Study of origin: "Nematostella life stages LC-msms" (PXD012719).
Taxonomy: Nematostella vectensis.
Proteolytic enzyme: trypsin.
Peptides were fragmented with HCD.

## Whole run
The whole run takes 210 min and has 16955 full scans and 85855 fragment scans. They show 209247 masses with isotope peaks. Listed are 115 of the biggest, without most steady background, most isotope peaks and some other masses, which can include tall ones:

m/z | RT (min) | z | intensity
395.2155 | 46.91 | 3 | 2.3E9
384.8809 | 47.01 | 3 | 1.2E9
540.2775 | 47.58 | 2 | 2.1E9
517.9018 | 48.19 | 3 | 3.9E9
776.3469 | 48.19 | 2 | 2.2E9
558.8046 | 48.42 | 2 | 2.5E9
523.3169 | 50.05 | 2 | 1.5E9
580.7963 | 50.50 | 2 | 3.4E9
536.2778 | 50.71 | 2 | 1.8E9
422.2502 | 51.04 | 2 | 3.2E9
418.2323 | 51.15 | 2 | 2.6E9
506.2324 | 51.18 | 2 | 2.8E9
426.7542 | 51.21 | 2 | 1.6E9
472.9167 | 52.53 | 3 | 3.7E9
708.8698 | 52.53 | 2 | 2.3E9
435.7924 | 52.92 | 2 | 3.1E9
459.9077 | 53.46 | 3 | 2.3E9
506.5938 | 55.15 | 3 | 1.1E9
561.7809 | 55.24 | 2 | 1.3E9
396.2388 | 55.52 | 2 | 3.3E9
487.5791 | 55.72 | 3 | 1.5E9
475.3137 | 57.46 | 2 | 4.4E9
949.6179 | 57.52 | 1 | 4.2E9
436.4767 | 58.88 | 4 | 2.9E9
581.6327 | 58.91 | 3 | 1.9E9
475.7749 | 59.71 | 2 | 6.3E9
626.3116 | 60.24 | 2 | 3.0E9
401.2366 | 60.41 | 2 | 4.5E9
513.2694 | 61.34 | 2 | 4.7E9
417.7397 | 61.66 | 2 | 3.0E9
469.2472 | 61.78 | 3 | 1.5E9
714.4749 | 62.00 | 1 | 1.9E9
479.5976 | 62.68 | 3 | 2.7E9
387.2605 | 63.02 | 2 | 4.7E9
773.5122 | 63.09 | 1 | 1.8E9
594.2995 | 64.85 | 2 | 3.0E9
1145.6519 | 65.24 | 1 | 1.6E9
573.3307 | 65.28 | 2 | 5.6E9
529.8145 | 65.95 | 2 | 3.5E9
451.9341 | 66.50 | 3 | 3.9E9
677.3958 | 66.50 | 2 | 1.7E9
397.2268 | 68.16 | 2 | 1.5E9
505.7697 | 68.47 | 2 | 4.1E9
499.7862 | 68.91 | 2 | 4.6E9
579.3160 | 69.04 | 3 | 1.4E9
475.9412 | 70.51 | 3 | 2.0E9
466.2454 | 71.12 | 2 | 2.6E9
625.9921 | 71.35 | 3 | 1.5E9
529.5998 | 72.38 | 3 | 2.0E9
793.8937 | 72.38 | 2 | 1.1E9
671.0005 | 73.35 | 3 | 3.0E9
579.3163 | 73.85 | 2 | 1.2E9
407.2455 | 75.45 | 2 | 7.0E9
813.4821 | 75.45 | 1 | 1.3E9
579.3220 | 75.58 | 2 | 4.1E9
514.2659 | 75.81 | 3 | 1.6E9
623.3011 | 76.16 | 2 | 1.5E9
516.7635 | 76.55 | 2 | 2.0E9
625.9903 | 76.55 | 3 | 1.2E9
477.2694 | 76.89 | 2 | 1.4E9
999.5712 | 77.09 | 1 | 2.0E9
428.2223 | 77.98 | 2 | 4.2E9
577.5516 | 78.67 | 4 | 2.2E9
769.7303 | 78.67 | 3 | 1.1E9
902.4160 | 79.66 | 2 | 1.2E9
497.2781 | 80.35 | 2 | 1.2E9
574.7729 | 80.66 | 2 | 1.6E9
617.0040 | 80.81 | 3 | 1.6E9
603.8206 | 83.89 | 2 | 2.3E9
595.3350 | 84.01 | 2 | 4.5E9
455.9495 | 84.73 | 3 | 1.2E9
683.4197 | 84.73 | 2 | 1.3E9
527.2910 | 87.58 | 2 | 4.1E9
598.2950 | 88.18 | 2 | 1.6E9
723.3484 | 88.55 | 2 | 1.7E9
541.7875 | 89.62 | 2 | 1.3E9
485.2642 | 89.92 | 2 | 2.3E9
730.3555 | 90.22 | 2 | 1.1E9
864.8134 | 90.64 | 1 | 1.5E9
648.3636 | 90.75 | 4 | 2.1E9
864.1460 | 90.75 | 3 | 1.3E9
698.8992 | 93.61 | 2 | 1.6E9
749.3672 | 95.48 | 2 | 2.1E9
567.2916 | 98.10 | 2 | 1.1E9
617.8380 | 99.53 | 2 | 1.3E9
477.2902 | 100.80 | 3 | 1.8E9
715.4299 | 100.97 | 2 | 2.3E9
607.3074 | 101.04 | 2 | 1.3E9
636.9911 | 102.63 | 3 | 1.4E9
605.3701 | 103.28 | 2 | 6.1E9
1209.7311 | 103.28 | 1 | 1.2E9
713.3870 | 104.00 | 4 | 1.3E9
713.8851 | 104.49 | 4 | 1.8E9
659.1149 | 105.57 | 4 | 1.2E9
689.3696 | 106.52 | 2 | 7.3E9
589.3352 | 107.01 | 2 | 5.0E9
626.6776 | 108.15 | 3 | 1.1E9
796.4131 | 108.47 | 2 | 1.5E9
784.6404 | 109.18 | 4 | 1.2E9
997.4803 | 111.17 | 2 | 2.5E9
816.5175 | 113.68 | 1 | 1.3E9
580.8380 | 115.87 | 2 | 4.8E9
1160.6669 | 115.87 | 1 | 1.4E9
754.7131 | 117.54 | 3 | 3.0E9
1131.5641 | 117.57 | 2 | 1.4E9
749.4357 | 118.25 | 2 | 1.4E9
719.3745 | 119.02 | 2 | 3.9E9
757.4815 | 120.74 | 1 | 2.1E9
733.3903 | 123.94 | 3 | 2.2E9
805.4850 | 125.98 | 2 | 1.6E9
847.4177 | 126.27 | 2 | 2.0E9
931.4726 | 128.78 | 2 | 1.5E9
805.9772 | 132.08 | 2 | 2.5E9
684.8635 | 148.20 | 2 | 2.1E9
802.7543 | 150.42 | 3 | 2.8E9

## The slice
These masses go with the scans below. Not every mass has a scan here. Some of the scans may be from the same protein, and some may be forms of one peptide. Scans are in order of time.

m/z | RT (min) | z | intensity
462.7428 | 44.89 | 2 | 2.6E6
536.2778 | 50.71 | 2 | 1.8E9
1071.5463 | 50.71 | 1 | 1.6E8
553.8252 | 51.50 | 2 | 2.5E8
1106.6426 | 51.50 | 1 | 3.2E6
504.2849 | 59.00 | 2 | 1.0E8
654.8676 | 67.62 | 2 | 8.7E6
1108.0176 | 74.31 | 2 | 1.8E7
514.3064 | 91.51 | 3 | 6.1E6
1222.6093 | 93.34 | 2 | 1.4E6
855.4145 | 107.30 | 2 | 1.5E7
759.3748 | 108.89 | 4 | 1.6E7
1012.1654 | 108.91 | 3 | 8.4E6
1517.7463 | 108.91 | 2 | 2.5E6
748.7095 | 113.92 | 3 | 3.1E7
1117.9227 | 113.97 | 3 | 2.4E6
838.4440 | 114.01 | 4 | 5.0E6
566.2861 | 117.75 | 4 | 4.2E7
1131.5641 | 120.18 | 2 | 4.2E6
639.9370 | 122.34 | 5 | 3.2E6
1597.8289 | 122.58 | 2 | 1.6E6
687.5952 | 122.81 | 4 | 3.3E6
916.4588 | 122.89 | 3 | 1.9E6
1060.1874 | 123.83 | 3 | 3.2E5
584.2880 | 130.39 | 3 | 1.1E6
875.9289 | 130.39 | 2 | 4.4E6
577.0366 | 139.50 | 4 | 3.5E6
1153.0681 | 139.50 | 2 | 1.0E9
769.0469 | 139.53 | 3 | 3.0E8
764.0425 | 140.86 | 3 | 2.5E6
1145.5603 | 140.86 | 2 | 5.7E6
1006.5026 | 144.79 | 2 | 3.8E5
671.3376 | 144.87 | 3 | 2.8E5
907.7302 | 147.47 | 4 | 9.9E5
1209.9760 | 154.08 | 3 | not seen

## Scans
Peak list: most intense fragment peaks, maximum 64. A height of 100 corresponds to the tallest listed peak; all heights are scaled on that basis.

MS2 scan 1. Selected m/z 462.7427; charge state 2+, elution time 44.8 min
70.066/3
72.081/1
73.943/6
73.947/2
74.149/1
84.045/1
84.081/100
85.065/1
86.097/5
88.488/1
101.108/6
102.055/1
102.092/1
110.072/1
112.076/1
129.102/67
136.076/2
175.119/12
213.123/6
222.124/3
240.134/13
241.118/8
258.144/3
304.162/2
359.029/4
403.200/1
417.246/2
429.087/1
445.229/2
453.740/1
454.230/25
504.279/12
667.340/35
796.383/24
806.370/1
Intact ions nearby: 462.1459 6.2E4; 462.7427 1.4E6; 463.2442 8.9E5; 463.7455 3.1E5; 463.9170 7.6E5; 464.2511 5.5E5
Top hit: KEYSIER
Est. probability: 99%
Could also be: n/a
Peak identities:
  84.045 immonium E-H2O
  84.081 immonium K-NH3
  86.097 immonium L/I
  101.108 a1
  102.055 immonium E
  136.076 immonium Y
  175.119 y1
  240.134 b2-H2O
  241.118 b2-NH3
  258.144 b2
  304.162 y2
  403.200 b3-H2O
  417.246 y3
  453.740 parent-H2O^2
  454.230 parent-NH3^2
  504.279 y4
  667.340 y5
  796.383 y6

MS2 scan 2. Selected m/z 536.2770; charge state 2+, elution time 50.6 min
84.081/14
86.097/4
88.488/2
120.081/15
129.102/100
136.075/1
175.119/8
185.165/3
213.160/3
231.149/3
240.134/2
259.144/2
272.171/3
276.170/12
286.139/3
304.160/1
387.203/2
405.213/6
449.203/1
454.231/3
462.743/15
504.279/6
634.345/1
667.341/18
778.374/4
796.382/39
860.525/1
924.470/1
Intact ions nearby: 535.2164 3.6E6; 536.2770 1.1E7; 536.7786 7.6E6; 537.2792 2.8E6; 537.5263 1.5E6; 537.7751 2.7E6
Against scan 1, this peptide measures about 147.07 Da heavier. Recurring here: that scan's y1, y2, y4, y5 and y6. Moved by the same mass: that scan's b2 to 405.213 (b3 here).
Top hit: FKEYSIER
Est. probability: 99%
Could also be: n/a
Peak identities:
  84.081 immonium K-NH3
  86.097 immonium L/I
  120.081 immonium F
  136.075 immonium Y
  175.119 y1
  259.144 b2-NH3
  276.170 b2
  304.160 y2
  387.203 b3-H2O
  405.213 b3
  454.231 y7-NH3^2
  462.743 y7^2
  504.279 y4
  667.341 y5
  778.374 y6-H2O
  796.382 y6
  924.470 y7

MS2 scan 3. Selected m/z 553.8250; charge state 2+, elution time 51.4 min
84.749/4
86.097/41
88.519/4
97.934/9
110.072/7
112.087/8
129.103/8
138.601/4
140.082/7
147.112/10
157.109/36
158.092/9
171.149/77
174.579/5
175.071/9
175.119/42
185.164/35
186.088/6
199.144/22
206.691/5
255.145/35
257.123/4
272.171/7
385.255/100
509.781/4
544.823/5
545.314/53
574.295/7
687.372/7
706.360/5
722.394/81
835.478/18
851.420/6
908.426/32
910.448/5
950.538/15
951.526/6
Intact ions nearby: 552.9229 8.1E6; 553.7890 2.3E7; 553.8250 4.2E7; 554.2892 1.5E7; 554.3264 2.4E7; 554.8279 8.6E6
Top hit: RHISLDIPR
Est. probability: 99%
Could also be: n/a
Peak identities:
  86.097 immonium L/I
  110.072 immonium H
  112.087 immonium R-NH3
  157.109 y1-H2O
  158.092 y1-NH3
  175.119 y1
  255.145 y2-NH3
  272.171 y2
  385.255 y3
  544.823 parent-H2O^2
  545.314 parent-NH3^2
  722.394 b6
  835.478 b7
  950.538 y8

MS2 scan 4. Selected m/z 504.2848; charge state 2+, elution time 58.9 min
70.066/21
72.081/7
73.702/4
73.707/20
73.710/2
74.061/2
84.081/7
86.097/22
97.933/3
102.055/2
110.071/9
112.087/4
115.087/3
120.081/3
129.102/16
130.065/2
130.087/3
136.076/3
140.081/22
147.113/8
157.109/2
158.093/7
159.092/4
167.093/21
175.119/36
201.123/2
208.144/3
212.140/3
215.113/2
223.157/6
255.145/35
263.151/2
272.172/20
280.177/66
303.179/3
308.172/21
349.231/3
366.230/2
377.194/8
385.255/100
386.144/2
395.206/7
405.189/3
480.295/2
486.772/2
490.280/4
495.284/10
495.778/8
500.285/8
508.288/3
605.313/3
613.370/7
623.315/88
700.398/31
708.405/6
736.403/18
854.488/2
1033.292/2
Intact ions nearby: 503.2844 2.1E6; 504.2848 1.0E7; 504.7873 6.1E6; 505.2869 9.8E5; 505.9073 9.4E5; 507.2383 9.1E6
Compared with scan 3, this peptide measures about 99.08 Da lighter. The peaks in common include that scan's y1, y2 and y3. Shifted by that mass: scan 3's b6 to 623.315 (b5 here), b7 to 736.403 (b6 here).
Top hit: [Carbamidomethyl]-HISLDIPR
Est. probability: 70%
Could also be: anything else (30%)
Peak identities:
  70.066 immonium P
  86.097 immonium L/I
  110.071 immonium H
  112.087 immonium R-NH3
  157.109 y1-H2O
  158.093 y1-NH3
  167.093 a1
  175.119 y1
  201.123 int(IS)
  255.145 y2-NH3
  272.172 y2
  280.177 a2
  308.172 b2
  377.194 b3-H2O
  385.255 y3
  395.206 b3
  480.295 a4
  490.280 b4-H2O
  495.284 parent-H2O^2
  495.778 parent-NH3^2
  500.285 y4
  508.288 b4
  613.370 y5
  623.315 b5
  700.398 y6
  708.405 a6
  736.403 b6

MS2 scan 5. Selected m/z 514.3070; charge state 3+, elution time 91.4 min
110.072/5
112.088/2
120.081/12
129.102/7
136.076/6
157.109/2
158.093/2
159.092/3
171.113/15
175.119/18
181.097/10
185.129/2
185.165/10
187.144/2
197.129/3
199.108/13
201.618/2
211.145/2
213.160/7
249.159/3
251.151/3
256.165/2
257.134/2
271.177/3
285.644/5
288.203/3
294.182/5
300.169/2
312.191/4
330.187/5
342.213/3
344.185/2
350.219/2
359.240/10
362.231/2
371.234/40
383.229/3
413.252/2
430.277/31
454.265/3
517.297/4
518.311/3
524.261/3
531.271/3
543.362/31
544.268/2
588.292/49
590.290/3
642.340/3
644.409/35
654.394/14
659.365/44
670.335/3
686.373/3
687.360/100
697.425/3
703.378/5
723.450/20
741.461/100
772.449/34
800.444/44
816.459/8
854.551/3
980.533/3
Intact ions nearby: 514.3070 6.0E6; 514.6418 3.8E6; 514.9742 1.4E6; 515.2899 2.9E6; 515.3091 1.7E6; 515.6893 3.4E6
Top hit: RC[Carbamidomethyl]ITGVLPTLAALR
Est. probability: 99%
Could also be: n/a
Peak identities:
  112.088 immonium R-NH3
  157.109 y1-H2O
  158.093 y1-NH3
  171.113 int(PT-CO)
  175.119 y1
  181.097 int(PT-H2O)
  185.129 int(LA)
  185.165 int(VL-CO)
  199.108 int(PT)
  211.145 int(LP)
  213.160 int(VL)
  256.165 int(LAA)
  257.134 b4-H2O^2
  271.177 y2-NH3
  285.644 b5-H2O^2
  288.203 y2
  294.182 int(LPT-H2O)
  312.191 int(LPT)
  342.213 y3-NH3
  344.185 b6^2
  359.240 y3
  362.231 y7-H2O^2
  371.234 y7^2
  383.229 int(PTLA)
  413.252 y4-NH3
  430.277 y4
  454.265 int(PTLAA)
  531.271 b4
  543.362 y5
  588.292 b5
  644.409 y6
  659.365 a6
  670.335 b6-NH3
  687.360 b6
  723.450 y7-H2O
  741.461 y7
  772.449 a7
  800.444 b7
  854.551 y8
  980.533 b9-H2O

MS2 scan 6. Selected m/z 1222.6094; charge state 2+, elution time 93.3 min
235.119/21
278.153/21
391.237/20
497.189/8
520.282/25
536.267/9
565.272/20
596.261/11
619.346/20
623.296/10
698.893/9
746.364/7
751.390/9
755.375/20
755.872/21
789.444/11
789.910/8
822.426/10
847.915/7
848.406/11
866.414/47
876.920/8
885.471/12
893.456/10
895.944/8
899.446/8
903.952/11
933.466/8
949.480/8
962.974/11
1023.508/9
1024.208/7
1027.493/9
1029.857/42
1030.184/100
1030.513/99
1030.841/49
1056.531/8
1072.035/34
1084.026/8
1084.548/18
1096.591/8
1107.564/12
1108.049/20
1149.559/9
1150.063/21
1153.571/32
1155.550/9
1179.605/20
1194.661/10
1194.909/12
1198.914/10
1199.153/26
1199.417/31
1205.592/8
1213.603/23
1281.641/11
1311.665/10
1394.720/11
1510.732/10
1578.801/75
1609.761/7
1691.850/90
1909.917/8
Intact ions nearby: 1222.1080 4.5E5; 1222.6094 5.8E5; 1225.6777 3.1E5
Top hit: VMAPHSKDPSIQGFC[Carbamidomethyl]GIVEIMK
Est. probability: 99%
Could also be: n/a
Peak identities:
  278.153 y2
  391.237 y3
  520.282 y4
  536.267 b5
  565.272 int(PHSKD)
  619.346 y5
  623.296 b6
  751.390 b7
  789.444 y7
  789.910 y14^2
  848.406 b8-H2O
  866.414 b8
  949.480 y8
  962.974 b18^2
  1023.508 y18^2
  1027.493 b19^2
  1072.035 y19^2
  1084.026 b20^2
  1107.564 y20^2
  1149.559 b21^2
  1150.063 b21^2 iso1
  1153.571 y10
  1213.603 parent-H2O^2
  1281.641 y11
  1394.720 y12
  1578.801 y14

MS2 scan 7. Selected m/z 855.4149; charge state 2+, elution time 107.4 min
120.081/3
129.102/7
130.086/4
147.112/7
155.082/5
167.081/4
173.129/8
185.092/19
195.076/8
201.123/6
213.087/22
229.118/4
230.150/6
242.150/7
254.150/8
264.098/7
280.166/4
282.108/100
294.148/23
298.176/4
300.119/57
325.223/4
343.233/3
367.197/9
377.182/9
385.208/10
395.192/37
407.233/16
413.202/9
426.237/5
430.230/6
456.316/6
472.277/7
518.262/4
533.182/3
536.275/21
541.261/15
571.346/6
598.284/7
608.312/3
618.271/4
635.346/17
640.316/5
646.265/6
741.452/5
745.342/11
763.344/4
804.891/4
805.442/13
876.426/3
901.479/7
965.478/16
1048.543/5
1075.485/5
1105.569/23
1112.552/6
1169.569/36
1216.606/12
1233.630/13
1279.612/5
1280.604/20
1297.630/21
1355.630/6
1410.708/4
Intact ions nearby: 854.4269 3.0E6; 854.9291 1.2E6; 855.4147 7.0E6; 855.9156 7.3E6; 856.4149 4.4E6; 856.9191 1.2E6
Top hit: DPSIQGFC[Carbamidomethyl]GIVEIM[Oxidation]K
Est. probability: 99%
Could also be: n/a
Peak identities:
  120.081 immonium F
  129.102 y1-H2O
  130.086 y1-NH3
  147.112 y1
  173.129 int(SI-CO)
  185.092 a2
  195.076 b2-H2O
  201.123 int(SI)
  213.087 b2
  229.118 int(VE)
  230.150 y2-CH4SO
  242.150 int(IQ)
  280.166 int(PSI-H2O)
  282.108 b3-H2O
  294.148 y2
  298.176 int(PSI)
  300.119 b3
  343.233 y3-CH4SO
  385.208 a4
  395.192 b4-H2O
  407.233 y3
  413.202 b4
  426.237 int(PSIQ)
  472.277 y4-CH4SO
  518.262 y4-H2O
  536.275 y4
  541.261 b5
  571.346 y5-CH4SO
  598.284 b6
  635.346 y5
  640.316 y11-H2O^2
  741.452 y7-CH4SO
  745.342 b7
  805.442 y7
  901.479 y8-CH4SO
  965.478 y8
  1048.543 y9-CH4SO
  1075.485 b10
  1105.569 y10-CH4SO
  1112.552 y9
  1169.569 y10
  1233.630 y11-CH4SO
  1279.612 y11-H2O
  1280.604 y11-NH3
  1297.630 y11
  1410.708 y12

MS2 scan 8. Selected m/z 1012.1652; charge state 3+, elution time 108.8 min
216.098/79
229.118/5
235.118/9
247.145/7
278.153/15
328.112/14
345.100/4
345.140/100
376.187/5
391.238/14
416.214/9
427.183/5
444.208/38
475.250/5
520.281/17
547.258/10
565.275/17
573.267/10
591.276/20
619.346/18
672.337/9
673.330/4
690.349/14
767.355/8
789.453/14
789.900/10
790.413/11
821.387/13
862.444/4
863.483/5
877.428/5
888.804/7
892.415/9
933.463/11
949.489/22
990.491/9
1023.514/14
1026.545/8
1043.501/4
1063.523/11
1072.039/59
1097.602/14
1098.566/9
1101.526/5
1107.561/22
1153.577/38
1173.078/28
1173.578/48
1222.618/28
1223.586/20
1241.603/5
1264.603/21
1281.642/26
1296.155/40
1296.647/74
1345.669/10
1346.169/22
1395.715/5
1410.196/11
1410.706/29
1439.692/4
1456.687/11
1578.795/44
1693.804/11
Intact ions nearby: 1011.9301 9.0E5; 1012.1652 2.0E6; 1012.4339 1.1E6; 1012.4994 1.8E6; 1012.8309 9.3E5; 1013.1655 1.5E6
Relative to scan 6, the neutral mass is about 590.27 Da heavier. Recurring here: scan 6's y8, y10, y11, y14, y14^2, y18^2, y19^2 and y20^2. Shifted by that mass: scan 6's b8 to 1456.687 (b13 here).
Top hit: SQEVFVMAPHSKDPSIQGFC[Carbamidomethyl]GIVEIMK
Est. probability: 99%
Could also be: n/a
Peak identities:
  216.098 b2
  229.118 int(EV)
  235.118 int(PH)
  247.145 int(VF)
  278.153 y2
  328.112 b3-NH3
  345.140 b3
  376.187 int(EVF)
  391.238 y3
  416.214 a4
  427.183 b4-NH3
  444.208 b4
  475.250 y8^2
  520.281 y4
  565.275 int(PHSKD)
  573.267 b5-H2O
  591.276 b5
  619.346 y5
  672.337 b6-H2O
  673.330 b6-NH3
  690.349 b6
  789.453 y7
  789.900 y14^2
  821.387 b7
  877.428 b16^2
  892.415 b8
  949.489 y8
  1023.514 y18^2
  1043.501 b19^2
  1063.523 y19-NH3^2
  1072.039 y19^2
  1098.566 y20-H2O^2
  1107.561 y20^2
  1153.577 y10
  1173.078 y21^2
  1173.578 y21^2 iso1
  1222.618 y22^2
  1264.603 y11-NH3
  1281.642 y11
  1296.155 y23^2
  1296.647 y23^2 iso1
  1345.669 y24^2
  1346.169 y24^2 iso1
  1410.196 y25^2
  1410.706 y25^2 iso1
  1456.687 b13
  1578.795 y14
  1693.804 y15

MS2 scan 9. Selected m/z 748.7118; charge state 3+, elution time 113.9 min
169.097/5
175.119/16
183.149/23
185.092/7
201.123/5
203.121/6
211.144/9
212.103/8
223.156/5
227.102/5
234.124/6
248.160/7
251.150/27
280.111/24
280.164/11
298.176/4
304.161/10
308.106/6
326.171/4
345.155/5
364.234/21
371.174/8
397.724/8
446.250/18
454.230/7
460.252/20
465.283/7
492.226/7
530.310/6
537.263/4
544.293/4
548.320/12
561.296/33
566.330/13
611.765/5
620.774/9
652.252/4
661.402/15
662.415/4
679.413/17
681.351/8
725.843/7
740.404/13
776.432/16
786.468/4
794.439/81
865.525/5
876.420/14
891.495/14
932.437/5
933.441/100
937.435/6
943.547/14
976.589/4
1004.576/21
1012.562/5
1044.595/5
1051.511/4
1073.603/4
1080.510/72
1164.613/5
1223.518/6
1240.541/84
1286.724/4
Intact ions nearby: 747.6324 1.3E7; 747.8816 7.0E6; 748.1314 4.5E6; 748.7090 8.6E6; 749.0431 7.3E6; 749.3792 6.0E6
Top hit: LHLTTIDPIC[Carbamidomethyl]FGD[Dehydrated]AFTGVER
Est. probability: 85%
Could also be: anything else (15%)
Peak identities:
  175.119 y1
  183.149 int(PI-CO)
  211.144 int(PI)
  223.156 a2
  251.150 b2
  280.111 int(C[Carbamidomethyl]F-CO)
  304.161 y2
  308.106 int(C[Carbamidomethyl]F)
  326.171 int(IDP)
  364.234 b3
  371.174 int(PIC[Carbamidomethyl])
  397.724 b7^2
  446.250 b8^2
  460.252 y4
  465.283 b4
  548.320 b5-H2O
  561.296 y5
  566.330 b5
  611.765 y11-H2O^2
  620.774 y11^2
  661.402 b6-H2O
  679.413 b6
  725.843 y13^2
  776.432 b7-H2O
  794.439 b7
  876.420 y8
  891.495 b8
  932.437 y17-NH3^2
  933.441 y9
  1004.576 b9
  1080.510 y10
  1164.613 b10
  1223.518 y11-NH3
  1240.541 y11

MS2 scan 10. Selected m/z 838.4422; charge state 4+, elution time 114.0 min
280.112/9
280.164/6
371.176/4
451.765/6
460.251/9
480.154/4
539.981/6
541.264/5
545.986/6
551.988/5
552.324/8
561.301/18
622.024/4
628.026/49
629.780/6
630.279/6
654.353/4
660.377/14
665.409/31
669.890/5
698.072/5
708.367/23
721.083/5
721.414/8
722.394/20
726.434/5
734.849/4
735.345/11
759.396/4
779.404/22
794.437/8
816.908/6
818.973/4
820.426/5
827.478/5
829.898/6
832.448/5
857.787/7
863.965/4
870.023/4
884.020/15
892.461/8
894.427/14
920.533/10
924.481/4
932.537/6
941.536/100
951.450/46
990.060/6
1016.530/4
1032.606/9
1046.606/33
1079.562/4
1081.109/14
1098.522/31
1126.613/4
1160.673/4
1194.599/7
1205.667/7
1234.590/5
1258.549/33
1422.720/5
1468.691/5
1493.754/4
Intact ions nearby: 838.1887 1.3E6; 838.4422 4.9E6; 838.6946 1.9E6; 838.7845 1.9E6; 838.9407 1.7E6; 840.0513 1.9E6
Top hit: RHISLDIPRLHLTTIDPIC[Carbamidomethyl]FGDAFTGVER with an M+1 precursor
Est. probability: 99%
Could also be: n/a
Peak identities:
  371.176 int(PIC[Carbamidomethyl])
  460.251 y4
  480.154 int(C[Carbamidomethyl]FGD)
  551.988 b14^3
  552.324 b14^3 iso1
  561.301 y5
  628.026 b16^3
  629.780 y11^2
  630.279 y11^2 iso1
  660.377 b17^3
  669.890 b11^2
  698.072 b18^3
  708.367 y6
  722.394 b6
  726.434 b12^2
  734.849 y13^2
  735.345 y13^2 iso1
  779.404 y7
  818.973 b14-NH3^2
  827.478 b14^2
  857.787 b22^3
  884.020 b15^2
  894.427 y8
  932.537 b8
  941.536 b16^2
  951.450 y9
  990.060 b17^2
  1046.606 b18^2
  1098.522 y10
  1126.613 b19^2
  1258.549 y11
  1468.691 y13

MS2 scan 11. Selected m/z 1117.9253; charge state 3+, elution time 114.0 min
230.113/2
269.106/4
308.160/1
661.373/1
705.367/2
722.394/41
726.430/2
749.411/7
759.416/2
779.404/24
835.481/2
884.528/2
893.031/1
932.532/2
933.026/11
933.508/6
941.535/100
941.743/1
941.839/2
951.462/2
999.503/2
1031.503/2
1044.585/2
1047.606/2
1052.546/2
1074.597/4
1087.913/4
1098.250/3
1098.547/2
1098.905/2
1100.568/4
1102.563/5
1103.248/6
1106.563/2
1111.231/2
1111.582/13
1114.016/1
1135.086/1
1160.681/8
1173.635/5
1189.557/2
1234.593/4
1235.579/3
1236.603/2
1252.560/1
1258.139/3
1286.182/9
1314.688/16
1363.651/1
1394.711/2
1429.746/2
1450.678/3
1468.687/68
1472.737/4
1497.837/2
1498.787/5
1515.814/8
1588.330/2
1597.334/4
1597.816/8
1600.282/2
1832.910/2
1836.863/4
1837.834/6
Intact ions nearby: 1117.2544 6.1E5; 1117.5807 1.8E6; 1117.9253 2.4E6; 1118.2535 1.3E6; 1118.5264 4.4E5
Top hit: RHISLDIPRLHLTTIDPIC[Carbamidomethyl]FGDAFTGVER with an M+2 precursor
Est. probability: 90%
Could also be: n/a
Peak identities:
  661.373 b11-NH3^2
  705.367 b6-NH3
  722.394 b6
  726.430 b12^2
  779.404 y7
  835.481 b7
  932.532 b8
  933.026 b16-NH3^2
  941.535 b16^2
  951.462 y9
  1111.582 parent-NH3^3
  1258.139 y22^2
  1286.182 b22^2
  1314.688 y23^2
  1450.678 y13-H2O
  1468.687 y13
  1588.330 b28^2
  1597.334 y28^2

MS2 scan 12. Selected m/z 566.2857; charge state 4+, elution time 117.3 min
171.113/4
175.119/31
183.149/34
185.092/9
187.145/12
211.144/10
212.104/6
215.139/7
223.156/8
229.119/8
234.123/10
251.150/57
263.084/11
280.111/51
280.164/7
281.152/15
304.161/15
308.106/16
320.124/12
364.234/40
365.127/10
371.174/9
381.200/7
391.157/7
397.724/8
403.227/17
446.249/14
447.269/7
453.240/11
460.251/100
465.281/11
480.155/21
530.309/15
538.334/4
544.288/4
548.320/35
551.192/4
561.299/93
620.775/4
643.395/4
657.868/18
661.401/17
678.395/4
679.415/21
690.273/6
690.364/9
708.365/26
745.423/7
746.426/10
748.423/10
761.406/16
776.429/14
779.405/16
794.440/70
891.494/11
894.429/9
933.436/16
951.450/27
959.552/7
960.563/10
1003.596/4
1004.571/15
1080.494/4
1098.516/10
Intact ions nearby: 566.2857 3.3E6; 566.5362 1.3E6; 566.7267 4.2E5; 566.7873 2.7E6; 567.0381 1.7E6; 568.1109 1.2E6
Compared with scan 9, the neutral mass is about 18.00 Da heavier. Recurring here: that scan's b7^2, b8, b8^2, b9, y1, y2, y4 and y5. Shifted by that mass: scan 9's y8 to 894.429, y9 to 951.450, y10 to 1098.516.
Top hit: LHLTTIDPIC[Carbamidomethyl]FGDAFTGVER
Est. probability: 99%
Could also be: n/a
Peak identities:
  175.119 y1
  183.149 int(PI-CO)
  187.145 int(LT-CO)
  211.144 int(PI)
  215.139 int(LT)
  223.156 a2
  229.119 int(ID)
  251.150 b2
  280.111 int(C[Carbamidomethyl]F-CO)
  281.152 y5^2
  304.161 y2
  308.106 int(C[Carbamidomethyl]F)
  320.124 int(FGD)
  364.234 b3
  365.127 int(C[Carbamidomethyl]FG)
  371.174 int(PIC[Carbamidomethyl])
  381.200 y7-H2O^2
  391.157 int(FGDA)
  397.724 b7^2
  403.227 y3
  446.249 b8^2
  447.269 b4-H2O
  460.251 y4
  465.281 b4
  480.155 int(C[Carbamidomethyl]FGD)
  548.320 b5-H2O
  561.299 y5
  620.775 y11-H2O^2
  661.401 b6-H2O
  679.415 b6
  690.364 y6-H2O
  708.365 y6
  776.429 b7-H2O
  779.405 y7
  794.440 b7
  891.494 b8
  894.429 y8
  933.436 y9-H2O
  951.450 y9
  1004.571 b9
  1098.516 y10

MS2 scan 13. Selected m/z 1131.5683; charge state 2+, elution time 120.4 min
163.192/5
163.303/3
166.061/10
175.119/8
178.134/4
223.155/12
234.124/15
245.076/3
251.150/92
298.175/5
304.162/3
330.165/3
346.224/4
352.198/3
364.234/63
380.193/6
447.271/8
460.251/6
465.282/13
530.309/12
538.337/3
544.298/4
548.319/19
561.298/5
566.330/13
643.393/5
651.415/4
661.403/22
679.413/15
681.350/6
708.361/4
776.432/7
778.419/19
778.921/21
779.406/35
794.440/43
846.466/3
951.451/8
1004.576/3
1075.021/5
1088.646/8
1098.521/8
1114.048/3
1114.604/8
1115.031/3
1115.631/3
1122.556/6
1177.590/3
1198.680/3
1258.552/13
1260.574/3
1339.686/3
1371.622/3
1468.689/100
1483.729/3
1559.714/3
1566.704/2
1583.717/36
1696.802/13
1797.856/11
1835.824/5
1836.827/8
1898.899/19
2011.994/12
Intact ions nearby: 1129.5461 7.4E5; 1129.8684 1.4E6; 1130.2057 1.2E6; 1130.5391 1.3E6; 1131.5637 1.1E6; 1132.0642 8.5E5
The same neutral mass as scan 12, at another charge, but 3 min later. Recurring here: scan 12's y1, y2, y4, y5, y6, y7, y9 and y10.
Top hit: LHLTTIDPIC[Carbamidomethyl]FGDAFTGVER
Est. probability: 99%
Could also be: n/a
Peak identities:
  175.119 y1
  223.155 a2
  251.150 b2
  304.162 y2
  330.165 int(TID)
  346.224 b3-H2O
  352.198 int(HLT)
  364.234 b3
  447.271 b4-H2O
  460.251 y4
  465.282 b4
  538.337 a5
  548.319 b5-H2O
  561.298 y5
  566.330 b5
  651.415 a6
  661.403 b6-H2O
  679.413 b6
  708.361 y6
  776.432 b7-H2O
  779.406 y7
  794.440 b7
  951.451 y9
  1004.576 b9
  1075.021 y19^2
  1098.521 y10
  1122.556 parent-H2O^2
  1258.552 y11
  1468.689 y13
  1483.729 b13
  1583.717 y14
  1696.802 y15
  1797.856 y16
  1898.899 y17
  2011.994 y18

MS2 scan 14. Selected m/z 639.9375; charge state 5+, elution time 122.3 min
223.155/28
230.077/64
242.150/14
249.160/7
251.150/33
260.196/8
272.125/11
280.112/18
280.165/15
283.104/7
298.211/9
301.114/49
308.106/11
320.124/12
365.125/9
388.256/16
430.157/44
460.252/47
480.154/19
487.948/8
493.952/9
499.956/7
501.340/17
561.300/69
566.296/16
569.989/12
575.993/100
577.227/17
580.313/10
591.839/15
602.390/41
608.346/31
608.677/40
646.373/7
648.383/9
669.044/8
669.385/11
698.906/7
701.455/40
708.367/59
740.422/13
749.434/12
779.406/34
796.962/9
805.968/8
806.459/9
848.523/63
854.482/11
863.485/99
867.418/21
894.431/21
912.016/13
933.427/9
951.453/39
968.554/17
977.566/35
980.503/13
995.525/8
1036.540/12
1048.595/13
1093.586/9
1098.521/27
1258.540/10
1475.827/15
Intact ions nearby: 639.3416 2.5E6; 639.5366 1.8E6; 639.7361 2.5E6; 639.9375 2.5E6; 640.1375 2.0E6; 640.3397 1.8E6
Top hit: HISLDIPRLHLTTIDPIC[Carbamidomethyl]FGDAFTGVER with an M+2 precursor
Est. probability: 99%
Could also be: n/a
Peak identities:
  223.155 a2
  251.150 b2
  280.112 int(C[Carbamidomethyl]F-CO)
  308.106 int(C[Carbamidomethyl]F)
  320.124 int(FGD)
  365.125 int(C[Carbamidomethyl]FG)
  460.252 y4
  480.154 int(C[Carbamidomethyl]FGD)
  499.956 b13^3
  561.300 y5
  566.296 b5
  575.993 b15^3
  591.839 b10^2
  608.346 b16^3
  608.677 b16^3 iso1
  648.383 b11^2
  698.906 b12^2
  708.367 y6
  740.422 b13-H2O^2
  749.434 b13^2
  779.406 y7
  796.962 b14-H2O^2
  805.968 b14^2
  854.482 b15-H2O^2
  863.485 b15^2
  894.431 y8
  912.016 b16^2
  951.453 y9
  968.554 b17^2
  1098.521 y10

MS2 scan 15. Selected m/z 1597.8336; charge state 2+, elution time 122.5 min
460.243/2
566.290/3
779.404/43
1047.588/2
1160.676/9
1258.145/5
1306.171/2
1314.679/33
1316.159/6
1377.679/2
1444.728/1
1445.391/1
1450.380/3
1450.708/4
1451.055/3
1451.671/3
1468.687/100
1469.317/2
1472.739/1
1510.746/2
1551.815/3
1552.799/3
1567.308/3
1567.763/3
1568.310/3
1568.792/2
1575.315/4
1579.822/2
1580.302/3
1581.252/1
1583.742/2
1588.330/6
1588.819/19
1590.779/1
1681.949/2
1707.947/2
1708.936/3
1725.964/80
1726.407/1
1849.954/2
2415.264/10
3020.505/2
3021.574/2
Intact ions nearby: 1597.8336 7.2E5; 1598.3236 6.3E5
Top hit: HISLDIPRLHLTTIDPIC[Carbamidomethyl]FGDAFTGVER with an M+1 precursor
Est. probability: 60%
Could also be: anything else (40%)
Peak identities:
  460.243 y4
  566.290 b5
  779.404 y7
  1258.145 y22^2
  1306.171 y23-NH3^2
  1314.679 y23^2
  1451.671 y13-NH3
  1468.687 y13
  1583.742 y14
  1588.330 parent-H2O^2
  1588.819 parent-NH3^2
  1707.947 b15-H2O
  1708.936 b15-NH3
  1725.964 b15
  2415.264 b21

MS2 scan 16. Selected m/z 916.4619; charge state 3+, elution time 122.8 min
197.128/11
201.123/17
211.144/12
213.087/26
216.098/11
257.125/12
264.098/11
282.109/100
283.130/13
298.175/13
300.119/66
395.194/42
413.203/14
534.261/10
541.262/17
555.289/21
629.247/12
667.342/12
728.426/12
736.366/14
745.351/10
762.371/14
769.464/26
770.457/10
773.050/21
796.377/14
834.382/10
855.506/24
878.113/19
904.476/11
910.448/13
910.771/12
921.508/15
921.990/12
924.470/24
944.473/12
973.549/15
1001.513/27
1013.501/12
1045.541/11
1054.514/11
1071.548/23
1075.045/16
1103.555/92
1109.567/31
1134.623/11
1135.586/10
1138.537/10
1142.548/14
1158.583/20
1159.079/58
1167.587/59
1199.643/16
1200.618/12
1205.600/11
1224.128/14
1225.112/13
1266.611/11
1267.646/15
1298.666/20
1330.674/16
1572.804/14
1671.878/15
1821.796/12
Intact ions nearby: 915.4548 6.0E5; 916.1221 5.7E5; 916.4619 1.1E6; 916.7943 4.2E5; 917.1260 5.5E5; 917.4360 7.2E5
Top hit: DPSIQGFC[Carbamidomethyl]GIVEIMKFKEYSIER with an M+1 precursor
Est. probability: 99%
Could also be: n/a
Peak identities:
  201.123 int(SI)
  213.087 b2
  282.109 b3-H2O
  298.175 int(PSI)
  300.119 b3
  395.194 b4-H2O
  413.203 b4
  541.262 b5
  667.342 y5
  745.351 b7
  796.377 y6
  910.448 parent-NH3^3
  924.470 y7
  1001.513 y16^2
  1054.514 y8-NH3
  1071.548 y8
  1075.045 y17^2
  1103.555 y18^2
  1158.583 y19-H2O^2
  1159.079 y19-NH3^2
  1167.587 y19^2
  1199.643 y9
  1224.128 y20^2
  1267.646 y21^2
  1330.674 y10
  1572.804 y12
  1671.878 y13

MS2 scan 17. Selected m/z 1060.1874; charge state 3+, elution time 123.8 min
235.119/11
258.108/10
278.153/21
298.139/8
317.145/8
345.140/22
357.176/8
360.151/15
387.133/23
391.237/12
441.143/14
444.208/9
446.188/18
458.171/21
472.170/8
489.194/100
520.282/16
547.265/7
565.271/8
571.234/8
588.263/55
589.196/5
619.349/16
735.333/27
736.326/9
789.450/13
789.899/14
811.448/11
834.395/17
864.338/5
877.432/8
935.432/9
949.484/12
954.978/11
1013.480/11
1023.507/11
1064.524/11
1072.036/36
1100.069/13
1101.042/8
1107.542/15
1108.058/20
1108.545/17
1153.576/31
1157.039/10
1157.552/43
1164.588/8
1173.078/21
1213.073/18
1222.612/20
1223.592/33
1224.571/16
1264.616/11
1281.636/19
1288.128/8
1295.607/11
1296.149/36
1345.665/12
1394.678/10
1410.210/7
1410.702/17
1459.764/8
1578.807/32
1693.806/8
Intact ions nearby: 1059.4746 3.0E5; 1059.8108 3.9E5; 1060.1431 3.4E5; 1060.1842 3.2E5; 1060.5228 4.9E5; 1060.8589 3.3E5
Compared with scan 8, this peptide measures about 144.07 Da heavier. The peaks in common include scan 8's y18^2, y19^2, y20^2, y21^2, y22^2, y23^2, y24^2 and y25^2. Moved by the same mass: scan 8's b4 to 588.263 (b5 here), b5 to 735.333 (b6 here).
Top hit: [Carbamyl]-TSQEVFVMAPHSKDPSIQGFC[Carbamidomethyl]GIVEIMK
Est. probability: 85%
Could also be: anything else (15%)
Peak identities:
  235.119 int(PH)
  258.108 int(QE)
  278.153 y2
  345.140 int(SQE)
  357.176 int(QEV)
  360.151 b3
  391.237 y3
  444.208 int(SQEV)
  472.170 b4-NH3
  489.194 b4
  520.282 y4
  565.271 int(PHSKD)
  571.234 b5-NH3
  588.263 b5
  619.349 y5
  735.333 b6
  789.450 y7
  789.899 y14^2
  834.395 b7
  949.484 y8
  954.978 y17^2
  1013.480 b18^2
  1023.507 y18^2
  1072.036 y19^2
  1107.542 y20^2
  1153.576 y10
  1173.078 y21^2
  1222.612 y22^2
  1264.616 y11-NH3
  1281.636 y11
  1296.149 y23^2
  1345.665 y24^2
  1394.678 b25^2
  1410.210 y25^2
  1410.702 y25^2 iso1
  1578.807 y14
  1693.806 y15

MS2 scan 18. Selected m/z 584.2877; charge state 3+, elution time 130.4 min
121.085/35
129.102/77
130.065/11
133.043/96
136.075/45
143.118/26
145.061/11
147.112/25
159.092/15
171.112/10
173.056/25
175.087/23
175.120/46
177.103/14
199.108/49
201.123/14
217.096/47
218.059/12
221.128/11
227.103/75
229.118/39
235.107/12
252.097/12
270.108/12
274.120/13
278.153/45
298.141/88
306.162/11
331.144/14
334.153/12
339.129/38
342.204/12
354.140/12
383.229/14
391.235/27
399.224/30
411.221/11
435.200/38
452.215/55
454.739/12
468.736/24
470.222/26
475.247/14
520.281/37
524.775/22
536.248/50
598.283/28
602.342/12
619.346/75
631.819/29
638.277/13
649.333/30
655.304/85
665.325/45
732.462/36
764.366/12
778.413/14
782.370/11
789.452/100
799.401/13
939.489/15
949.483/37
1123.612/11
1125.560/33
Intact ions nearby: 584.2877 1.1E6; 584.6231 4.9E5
Compared with scan 6, the neutral mass is about 693.36 Da lighter. The peaks in common include scan 6's y2, y3, y4, y5, y7 and y8. Moved by the same mass: that scan's b8 to 173.056 (b1 here).
Top hit: [Carbamidomethyl]-DPSIQGFC[Carbamidomethyl]GIVEIMK
Est. probability: 85%
Could also be: anything else (15%)
Peak identities:
  129.102 y1-H2O
  133.043 immonium C(cam)
  145.061 a1
  147.112 y1
  173.056 b1
  252.097 b2-H2O
  270.108 b2
  278.153 y2
  331.144 int(C[Carbamidomethyl]GI)
  339.129 b3-H2O
  342.204 int(IVE)
  391.235 y3
  399.224 int(GIVE)
  452.215 b4-H2O
  470.222 b4
  475.247 y8^2
  520.281 y4
  598.283 b5
  619.346 y5
  638.277 b6-NH3
  655.304 b6
  789.452 y7
  949.483 y8

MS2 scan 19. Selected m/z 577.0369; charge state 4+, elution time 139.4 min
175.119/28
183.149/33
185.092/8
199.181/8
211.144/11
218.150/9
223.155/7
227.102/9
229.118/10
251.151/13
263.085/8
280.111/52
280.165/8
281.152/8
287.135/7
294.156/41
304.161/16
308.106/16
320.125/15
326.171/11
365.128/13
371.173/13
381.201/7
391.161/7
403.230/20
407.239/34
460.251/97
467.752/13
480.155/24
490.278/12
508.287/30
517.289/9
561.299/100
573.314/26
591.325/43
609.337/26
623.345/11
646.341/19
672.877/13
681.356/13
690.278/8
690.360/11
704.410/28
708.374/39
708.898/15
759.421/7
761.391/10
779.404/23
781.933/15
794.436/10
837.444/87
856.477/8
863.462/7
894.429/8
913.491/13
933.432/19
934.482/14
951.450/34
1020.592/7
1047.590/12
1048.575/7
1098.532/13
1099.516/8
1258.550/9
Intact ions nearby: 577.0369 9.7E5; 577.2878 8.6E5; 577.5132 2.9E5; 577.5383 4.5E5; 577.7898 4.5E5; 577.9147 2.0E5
Against scan 13, this peptide measures about 43.00 Da heavier. Recurring here: scan 13's y1, y2, y4, y5, y6, y7, y9 and y11. Moved by the same mass: scan 13's b3 to 407.239, b4 to 508.287, b5 to 609.337, b7 to 837.444, b9 to 1047.590.
Top hit: [Carbamyl]-LHLTTIDPIC[Carbamidomethyl]FGDAFTGVER
Est. probability: 85%
Could also be: anything else (15%)
Peak identities:
  175.119 y1
  183.149 int(PI-CO)
  211.144 int(PI)
  223.155 int(HL-CO)
  229.118 int(ID)
  251.151 int(HL)
  280.111 int(C[Carbamidomethyl]F-CO)
  281.152 y5^2
  287.135 y2-NH3
  294.156 b2
  304.161 y2
  308.106 int(C[Carbamidomethyl]F)
  320.125 int(FGD)
  326.171 int(IDP)
  365.128 int(C[Carbamidomethyl]FG)
  371.173 int(PIC[Carbamidomethyl])
  381.201 y7-H2O^2
  391.161 int(FGDA)
  403.230 y3
  407.239 b3
  460.251 y4
  467.752 b8^2
  480.155 int(C[Carbamidomethyl]FGD)
  490.278 b4-H2O
  508.287 b4
  561.299 y5
  591.325 b5-H2O
  609.337 b5
  690.360 y6-H2O
  704.410 b6-H2O
  708.374 y6
  761.391 y7-H2O
  779.404 y7
  837.444 b7
  894.429 y8
  933.432 y9-H2O
  951.450 y9
  1047.590 b9
  1258.550 y11

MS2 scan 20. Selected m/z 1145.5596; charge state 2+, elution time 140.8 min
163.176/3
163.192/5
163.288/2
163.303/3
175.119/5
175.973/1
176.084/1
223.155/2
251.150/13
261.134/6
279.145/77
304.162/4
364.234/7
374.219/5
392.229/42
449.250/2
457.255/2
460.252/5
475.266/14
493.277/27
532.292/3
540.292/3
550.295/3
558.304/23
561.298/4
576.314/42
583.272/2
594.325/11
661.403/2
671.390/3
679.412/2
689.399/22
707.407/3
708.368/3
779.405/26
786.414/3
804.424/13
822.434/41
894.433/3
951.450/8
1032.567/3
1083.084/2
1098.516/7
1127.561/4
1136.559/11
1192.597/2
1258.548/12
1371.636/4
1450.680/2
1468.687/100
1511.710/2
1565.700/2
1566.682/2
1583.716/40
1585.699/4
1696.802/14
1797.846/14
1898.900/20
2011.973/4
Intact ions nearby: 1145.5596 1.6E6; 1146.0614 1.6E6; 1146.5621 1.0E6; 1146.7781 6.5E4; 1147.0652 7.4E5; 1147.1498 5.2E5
Against scan 13, the neutral mass is about 27.98 Da heavier. Shared peaks include scan 13's y10, y11, y13, y14, y15, y16, y17 and y18. Shifted by that mass: scan 13's b4 to 493.277, b5 to 594.325, b6 to 707.407, b7 to 822.434, b9 to 1032.567.
Top hit: [Formyl]-LHLTTIDPIC[Carbamidomethyl]FGDAFTGVER
Est. probability: 90%
Could also be: n/a
Peak identities:
  175.119 y1
  251.150 a2
  261.134 b2-H2O
  279.145 b2
  304.162 y2
  364.234 a3
  374.219 b3-H2O
  392.229 b3
  460.252 y4
  475.266 b4-H2O
  493.277 b4
  561.298 y5
  576.314 b5-H2O
  594.325 b5
  679.412 a6
  689.399 b6-H2O
  707.407 b6
  708.368 y6
  779.405 y7
  804.424 b7-H2O
  822.434 b7
  894.433 y8
  951.450 y9
  1032.567 b9
  1098.516 y10
  1136.559 parent-H2O^2
  1192.597 b10
  1258.548 y11
  1371.636 y12
  1450.680 y13-H2O
  1468.687 y13
  1511.710 b13
  1565.700 y14-H2O
  1566.682 y14-NH3
  1583.716 y14
  1696.802 y15
  1797.846 y16
  1898.900 y17
  2011.973 y18

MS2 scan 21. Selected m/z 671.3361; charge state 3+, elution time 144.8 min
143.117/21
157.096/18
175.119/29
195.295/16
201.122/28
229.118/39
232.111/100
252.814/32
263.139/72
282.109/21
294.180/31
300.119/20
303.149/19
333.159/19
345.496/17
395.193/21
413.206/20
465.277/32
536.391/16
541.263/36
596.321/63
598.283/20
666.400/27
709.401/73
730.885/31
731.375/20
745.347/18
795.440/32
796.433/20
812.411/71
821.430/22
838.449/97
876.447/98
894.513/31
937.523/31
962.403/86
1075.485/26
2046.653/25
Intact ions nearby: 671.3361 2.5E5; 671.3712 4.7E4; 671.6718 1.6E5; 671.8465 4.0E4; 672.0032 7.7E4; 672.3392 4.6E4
Relative to scan 7, this peptide measures about 302.17 Da heavier. Shared peaks include that scan's b3, b4, b5, b6, b7 and b10. Shifted by that mass: scan 7's y2 to 596.321 (y4 here), y3 to 709.401 (y5 here), y4 to 838.449 (y6 here), y5 to 937.523 (y7 here).
Top hit: DPSIQGFC[Carbamidomethyl]GIVEIMK[Carbamyl]FK
Est. probability: 90%
Could also be: n/a
Peak identities:
  201.122 int(SI)
  229.118 int(VE)
  282.109 b3-H2O
  294.180 y2
  300.119 b3
  303.149 int(MK[Carbamyl])
  395.193 b4-H2O
  413.206 b4
  465.277 y3
  541.263 b5
  596.321 y4
  598.283 b6
  709.401 y5
  745.347 b7
  821.430 y6-NH3
  838.449 y6
  937.523 y7
  962.403 b9
  1075.485 b10

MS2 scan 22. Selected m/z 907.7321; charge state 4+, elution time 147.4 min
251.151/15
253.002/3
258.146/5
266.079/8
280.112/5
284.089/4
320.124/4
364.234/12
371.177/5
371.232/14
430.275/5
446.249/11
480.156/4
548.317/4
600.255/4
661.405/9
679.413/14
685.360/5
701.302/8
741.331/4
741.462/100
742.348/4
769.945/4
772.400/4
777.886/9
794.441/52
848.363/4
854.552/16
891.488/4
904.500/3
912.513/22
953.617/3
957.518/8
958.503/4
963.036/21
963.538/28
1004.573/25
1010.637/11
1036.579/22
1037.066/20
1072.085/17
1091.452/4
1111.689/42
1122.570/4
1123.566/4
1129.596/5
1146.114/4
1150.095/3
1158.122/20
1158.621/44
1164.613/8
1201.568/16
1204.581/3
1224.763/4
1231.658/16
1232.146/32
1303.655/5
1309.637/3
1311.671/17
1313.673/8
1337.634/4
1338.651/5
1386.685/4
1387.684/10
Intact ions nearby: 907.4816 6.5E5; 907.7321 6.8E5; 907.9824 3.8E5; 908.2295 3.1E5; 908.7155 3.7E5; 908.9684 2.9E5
Against scan 13, the neutral mass is about 1365.78 Da heavier. Recurring here: scan 13's b2, b3, b6, b7 and b9.
Top hit: LHLTTIDPIC[Carbamidomethyl]FGDAFTGVERC[Carbamidomethyl]ITGVLPTLAALR
Est. probability: 99%
Could also be: n/a
Peak identities:
  251.151 b2
  258.146 int(TGV)
  320.124 int(FGD)
  364.234 b3
  371.177 int(PIC[Carbamidomethyl])
  371.232 y7^2
  430.275 y4
  446.249 b8^2
  480.156 int(C[Carbamidomethyl]FGD)
  548.317 b5-H2O
  661.405 b6-H2O
  679.413 b6
  741.462 y7
  777.886 b14^2
  794.441 b7
  854.552 y8
  891.488 b8
  904.500 y17-H2O^2
  953.617 y9
  1004.573 b9
  1010.637 y10
  1111.689 y11
  1122.570 b20^2
  1150.095 y22-H2O^2
  1164.613 b10
  1224.763 y12
  1303.655 y24-H2O^2
  1309.637 b23^2
  1311.671 b11
  1387.684 b25^2

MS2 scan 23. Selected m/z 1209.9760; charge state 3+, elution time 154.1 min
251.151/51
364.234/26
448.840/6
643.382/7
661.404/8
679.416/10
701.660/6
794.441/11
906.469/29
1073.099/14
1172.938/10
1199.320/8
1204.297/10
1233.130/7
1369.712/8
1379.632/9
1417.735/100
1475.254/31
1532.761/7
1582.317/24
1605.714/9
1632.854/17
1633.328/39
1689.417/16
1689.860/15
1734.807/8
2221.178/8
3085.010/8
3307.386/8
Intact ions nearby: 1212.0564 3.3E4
The same neutral mass as scan 22, at another charge, but 7 min later. The peaks in common include that scan's b2, b3, b6 and b7.
Top hit: LHLTTIDPIC[Carbamidomethyl]FGDAFTGVERC[Carbamidomethyl]ITGVLPTLAALR
Est. probability: 60%
Could also be: anything else (40%)
Peak identities:
  251.151 b2
  364.234 b3
  661.404 b6-H2O
  679.416 b6
  794.441 b7
  1073.099 y20^2
  1204.297 parent-NH3^3
  1417.735 y26^2
  1475.254 y27^2
  1582.317 y29^2
  1632.854 y30^2

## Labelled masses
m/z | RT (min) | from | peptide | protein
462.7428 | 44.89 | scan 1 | KEYSIER | Vitellogenin (A7S177)
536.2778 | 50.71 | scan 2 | FKEYSIER | Vitellogenin (A7S177)
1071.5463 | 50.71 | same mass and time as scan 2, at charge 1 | FKEYSIER | Vitellogenin (A7S177)
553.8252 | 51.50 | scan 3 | RHISLDIPR | Vitellogenin (A7S177)
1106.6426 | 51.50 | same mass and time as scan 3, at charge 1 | RHISLDIPR | Vitellogenin (A7S177)
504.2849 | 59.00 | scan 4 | [Carbamidomethyl]-HISLDIPR (uncertain) | Vitellogenin (A7S177), if the peptide is right
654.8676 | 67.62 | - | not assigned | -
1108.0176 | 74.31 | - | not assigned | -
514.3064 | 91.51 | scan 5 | RC[Carbamidomethyl]ITGVLPTLAALR | Vitellogenin (A7S177)
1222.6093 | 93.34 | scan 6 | VMAPHSKDPSIQGFC[Carbamidomethyl]GIVEIMK | Vitellogenin (A7S177)
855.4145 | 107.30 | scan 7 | DPSIQGFC[Carbamidomethyl]GIVEIM[Oxidation]K | Vitellogenin (A7S177)
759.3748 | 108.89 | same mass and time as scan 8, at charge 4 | SQEVFVMAPHSKDPSIQGFC[Carbamidomethyl]GIVEIMK | Vitellogenin (A7S177)
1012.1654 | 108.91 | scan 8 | SQEVFVMAPHSKDPSIQGFC[Carbamidomethyl]GIVEIMK | Vitellogenin (A7S177)
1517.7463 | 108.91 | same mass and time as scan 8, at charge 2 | SQEVFVMAPHSKDPSIQGFC[Carbamidomethyl]GIVEIMK | Vitellogenin (A7S177)
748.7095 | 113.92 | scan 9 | LHLTTIDPIC[Carbamidomethyl]FGD[Dehydrated]AFTGVER | Vitellogenin (A7S177)
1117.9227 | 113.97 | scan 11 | RHISLDIPRLHLTTIDPIC[Carbamidomethyl]FGDAFTGVER with an M+2 precursor | Vitellogenin (A7S177)
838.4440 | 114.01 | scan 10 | RHISLDIPRLHLTTIDPIC[Carbamidomethyl]FGDAFTGVER with an M+1 precursor | Vitellogenin (A7S177)
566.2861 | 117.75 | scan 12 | LHLTTIDPIC[Carbamidomethyl]FGDAFTGVER | Vitellogenin (A7S177)
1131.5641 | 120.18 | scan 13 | LHLTTIDPIC[Carbamidomethyl]FGDAFTGVER | Vitellogenin (A7S177)
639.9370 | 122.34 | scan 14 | HISLDIPRLHLTTIDPIC[Carbamidomethyl]FGDAFTGVER with an M+2 precursor | Vitellogenin (A7S177)
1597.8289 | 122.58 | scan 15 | HISLDIPRLHLTTIDPIC[Carbamidomethyl]FGDAFTGVER with an M+1 precursor (uncertain) | Vitellogenin (A7S177), if the peptide is right
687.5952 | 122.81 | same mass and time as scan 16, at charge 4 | DPSIQGFC[Carbamidomethyl]GIVEIMKFKEYSIER with an M+1 precursor | Vitellogenin (A7S177)
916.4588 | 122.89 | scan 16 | DPSIQGFC[Carbamidomethyl]GIVEIMKFKEYSIER with an M+1 precursor | Vitellogenin (A7S177)
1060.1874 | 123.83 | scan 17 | [Carbamyl]-TSQEVFVMAPHSKDPSIQGFC[Carbamidomethyl]GIVEIMK | Vitellogenin (A7S177)
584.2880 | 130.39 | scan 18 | [Carbamidomethyl]-DPSIQGFC[Carbamidomethyl]GIVEIMK | Vitellogenin (A7S177)
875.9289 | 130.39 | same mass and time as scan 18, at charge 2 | [Carbamidomethyl]-DPSIQGFC[Carbamidomethyl]GIVEIMK | Vitellogenin (A7S177)
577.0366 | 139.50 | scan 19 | [Carbamyl]-LHLTTIDPIC[Carbamidomethyl]FGDAFTGVER | Vitellogenin (A7S177)
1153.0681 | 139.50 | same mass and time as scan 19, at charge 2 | [Carbamyl]-LHLTTIDPIC[Carbamidomethyl]FGDAFTGVER | Vitellogenin (A7S177)
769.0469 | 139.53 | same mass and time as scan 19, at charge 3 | [Carbamyl]-LHLTTIDPIC[Carbamidomethyl]FGDAFTGVER | Vitellogenin (A7S177)
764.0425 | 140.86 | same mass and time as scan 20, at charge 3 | [Formyl]-LHLTTIDPIC[Carbamidomethyl]FGDAFTGVER | Vitellogenin (A7S177)
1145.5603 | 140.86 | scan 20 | [Formyl]-LHLTTIDPIC[Carbamidomethyl]FGDAFTGVER | Vitellogenin (A7S177)
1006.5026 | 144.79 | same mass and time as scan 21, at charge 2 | DPSIQGFC[Carbamidomethyl]GIVEIMK[Carbamyl]FK | Vitellogenin (A7S177)
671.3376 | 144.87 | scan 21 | DPSIQGFC[Carbamidomethyl]GIVEIMK[Carbamyl]FK | Vitellogenin (A7S177)
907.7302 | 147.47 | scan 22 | LHLTTIDPIC[Carbamidomethyl]FGDAFTGVERC[Carbamidomethyl]ITGVLPTLAALR | Vitellogenin (A7S177)
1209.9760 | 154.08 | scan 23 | LHLTTIDPIC[Carbamidomethyl]FGDAFTGVERC[Carbamidomethyl]ITGVLPTLAALR (uncertain) | Vitellogenin (A7S177), if the peptide is right

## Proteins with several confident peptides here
- Scans 1, 2, 3, 5, 6, 7, 8, 9, 10, 11, 12, 13, 14, 16, 17, 18, 19, 20, 21 and 22: 14 peptides of Vitellogenin (NEMVEDRAFT_v1g205229, A7S177). These scans cover residues 1014-1091 of its 1488 residues. Scans 4, 15 and 23 may belong here too.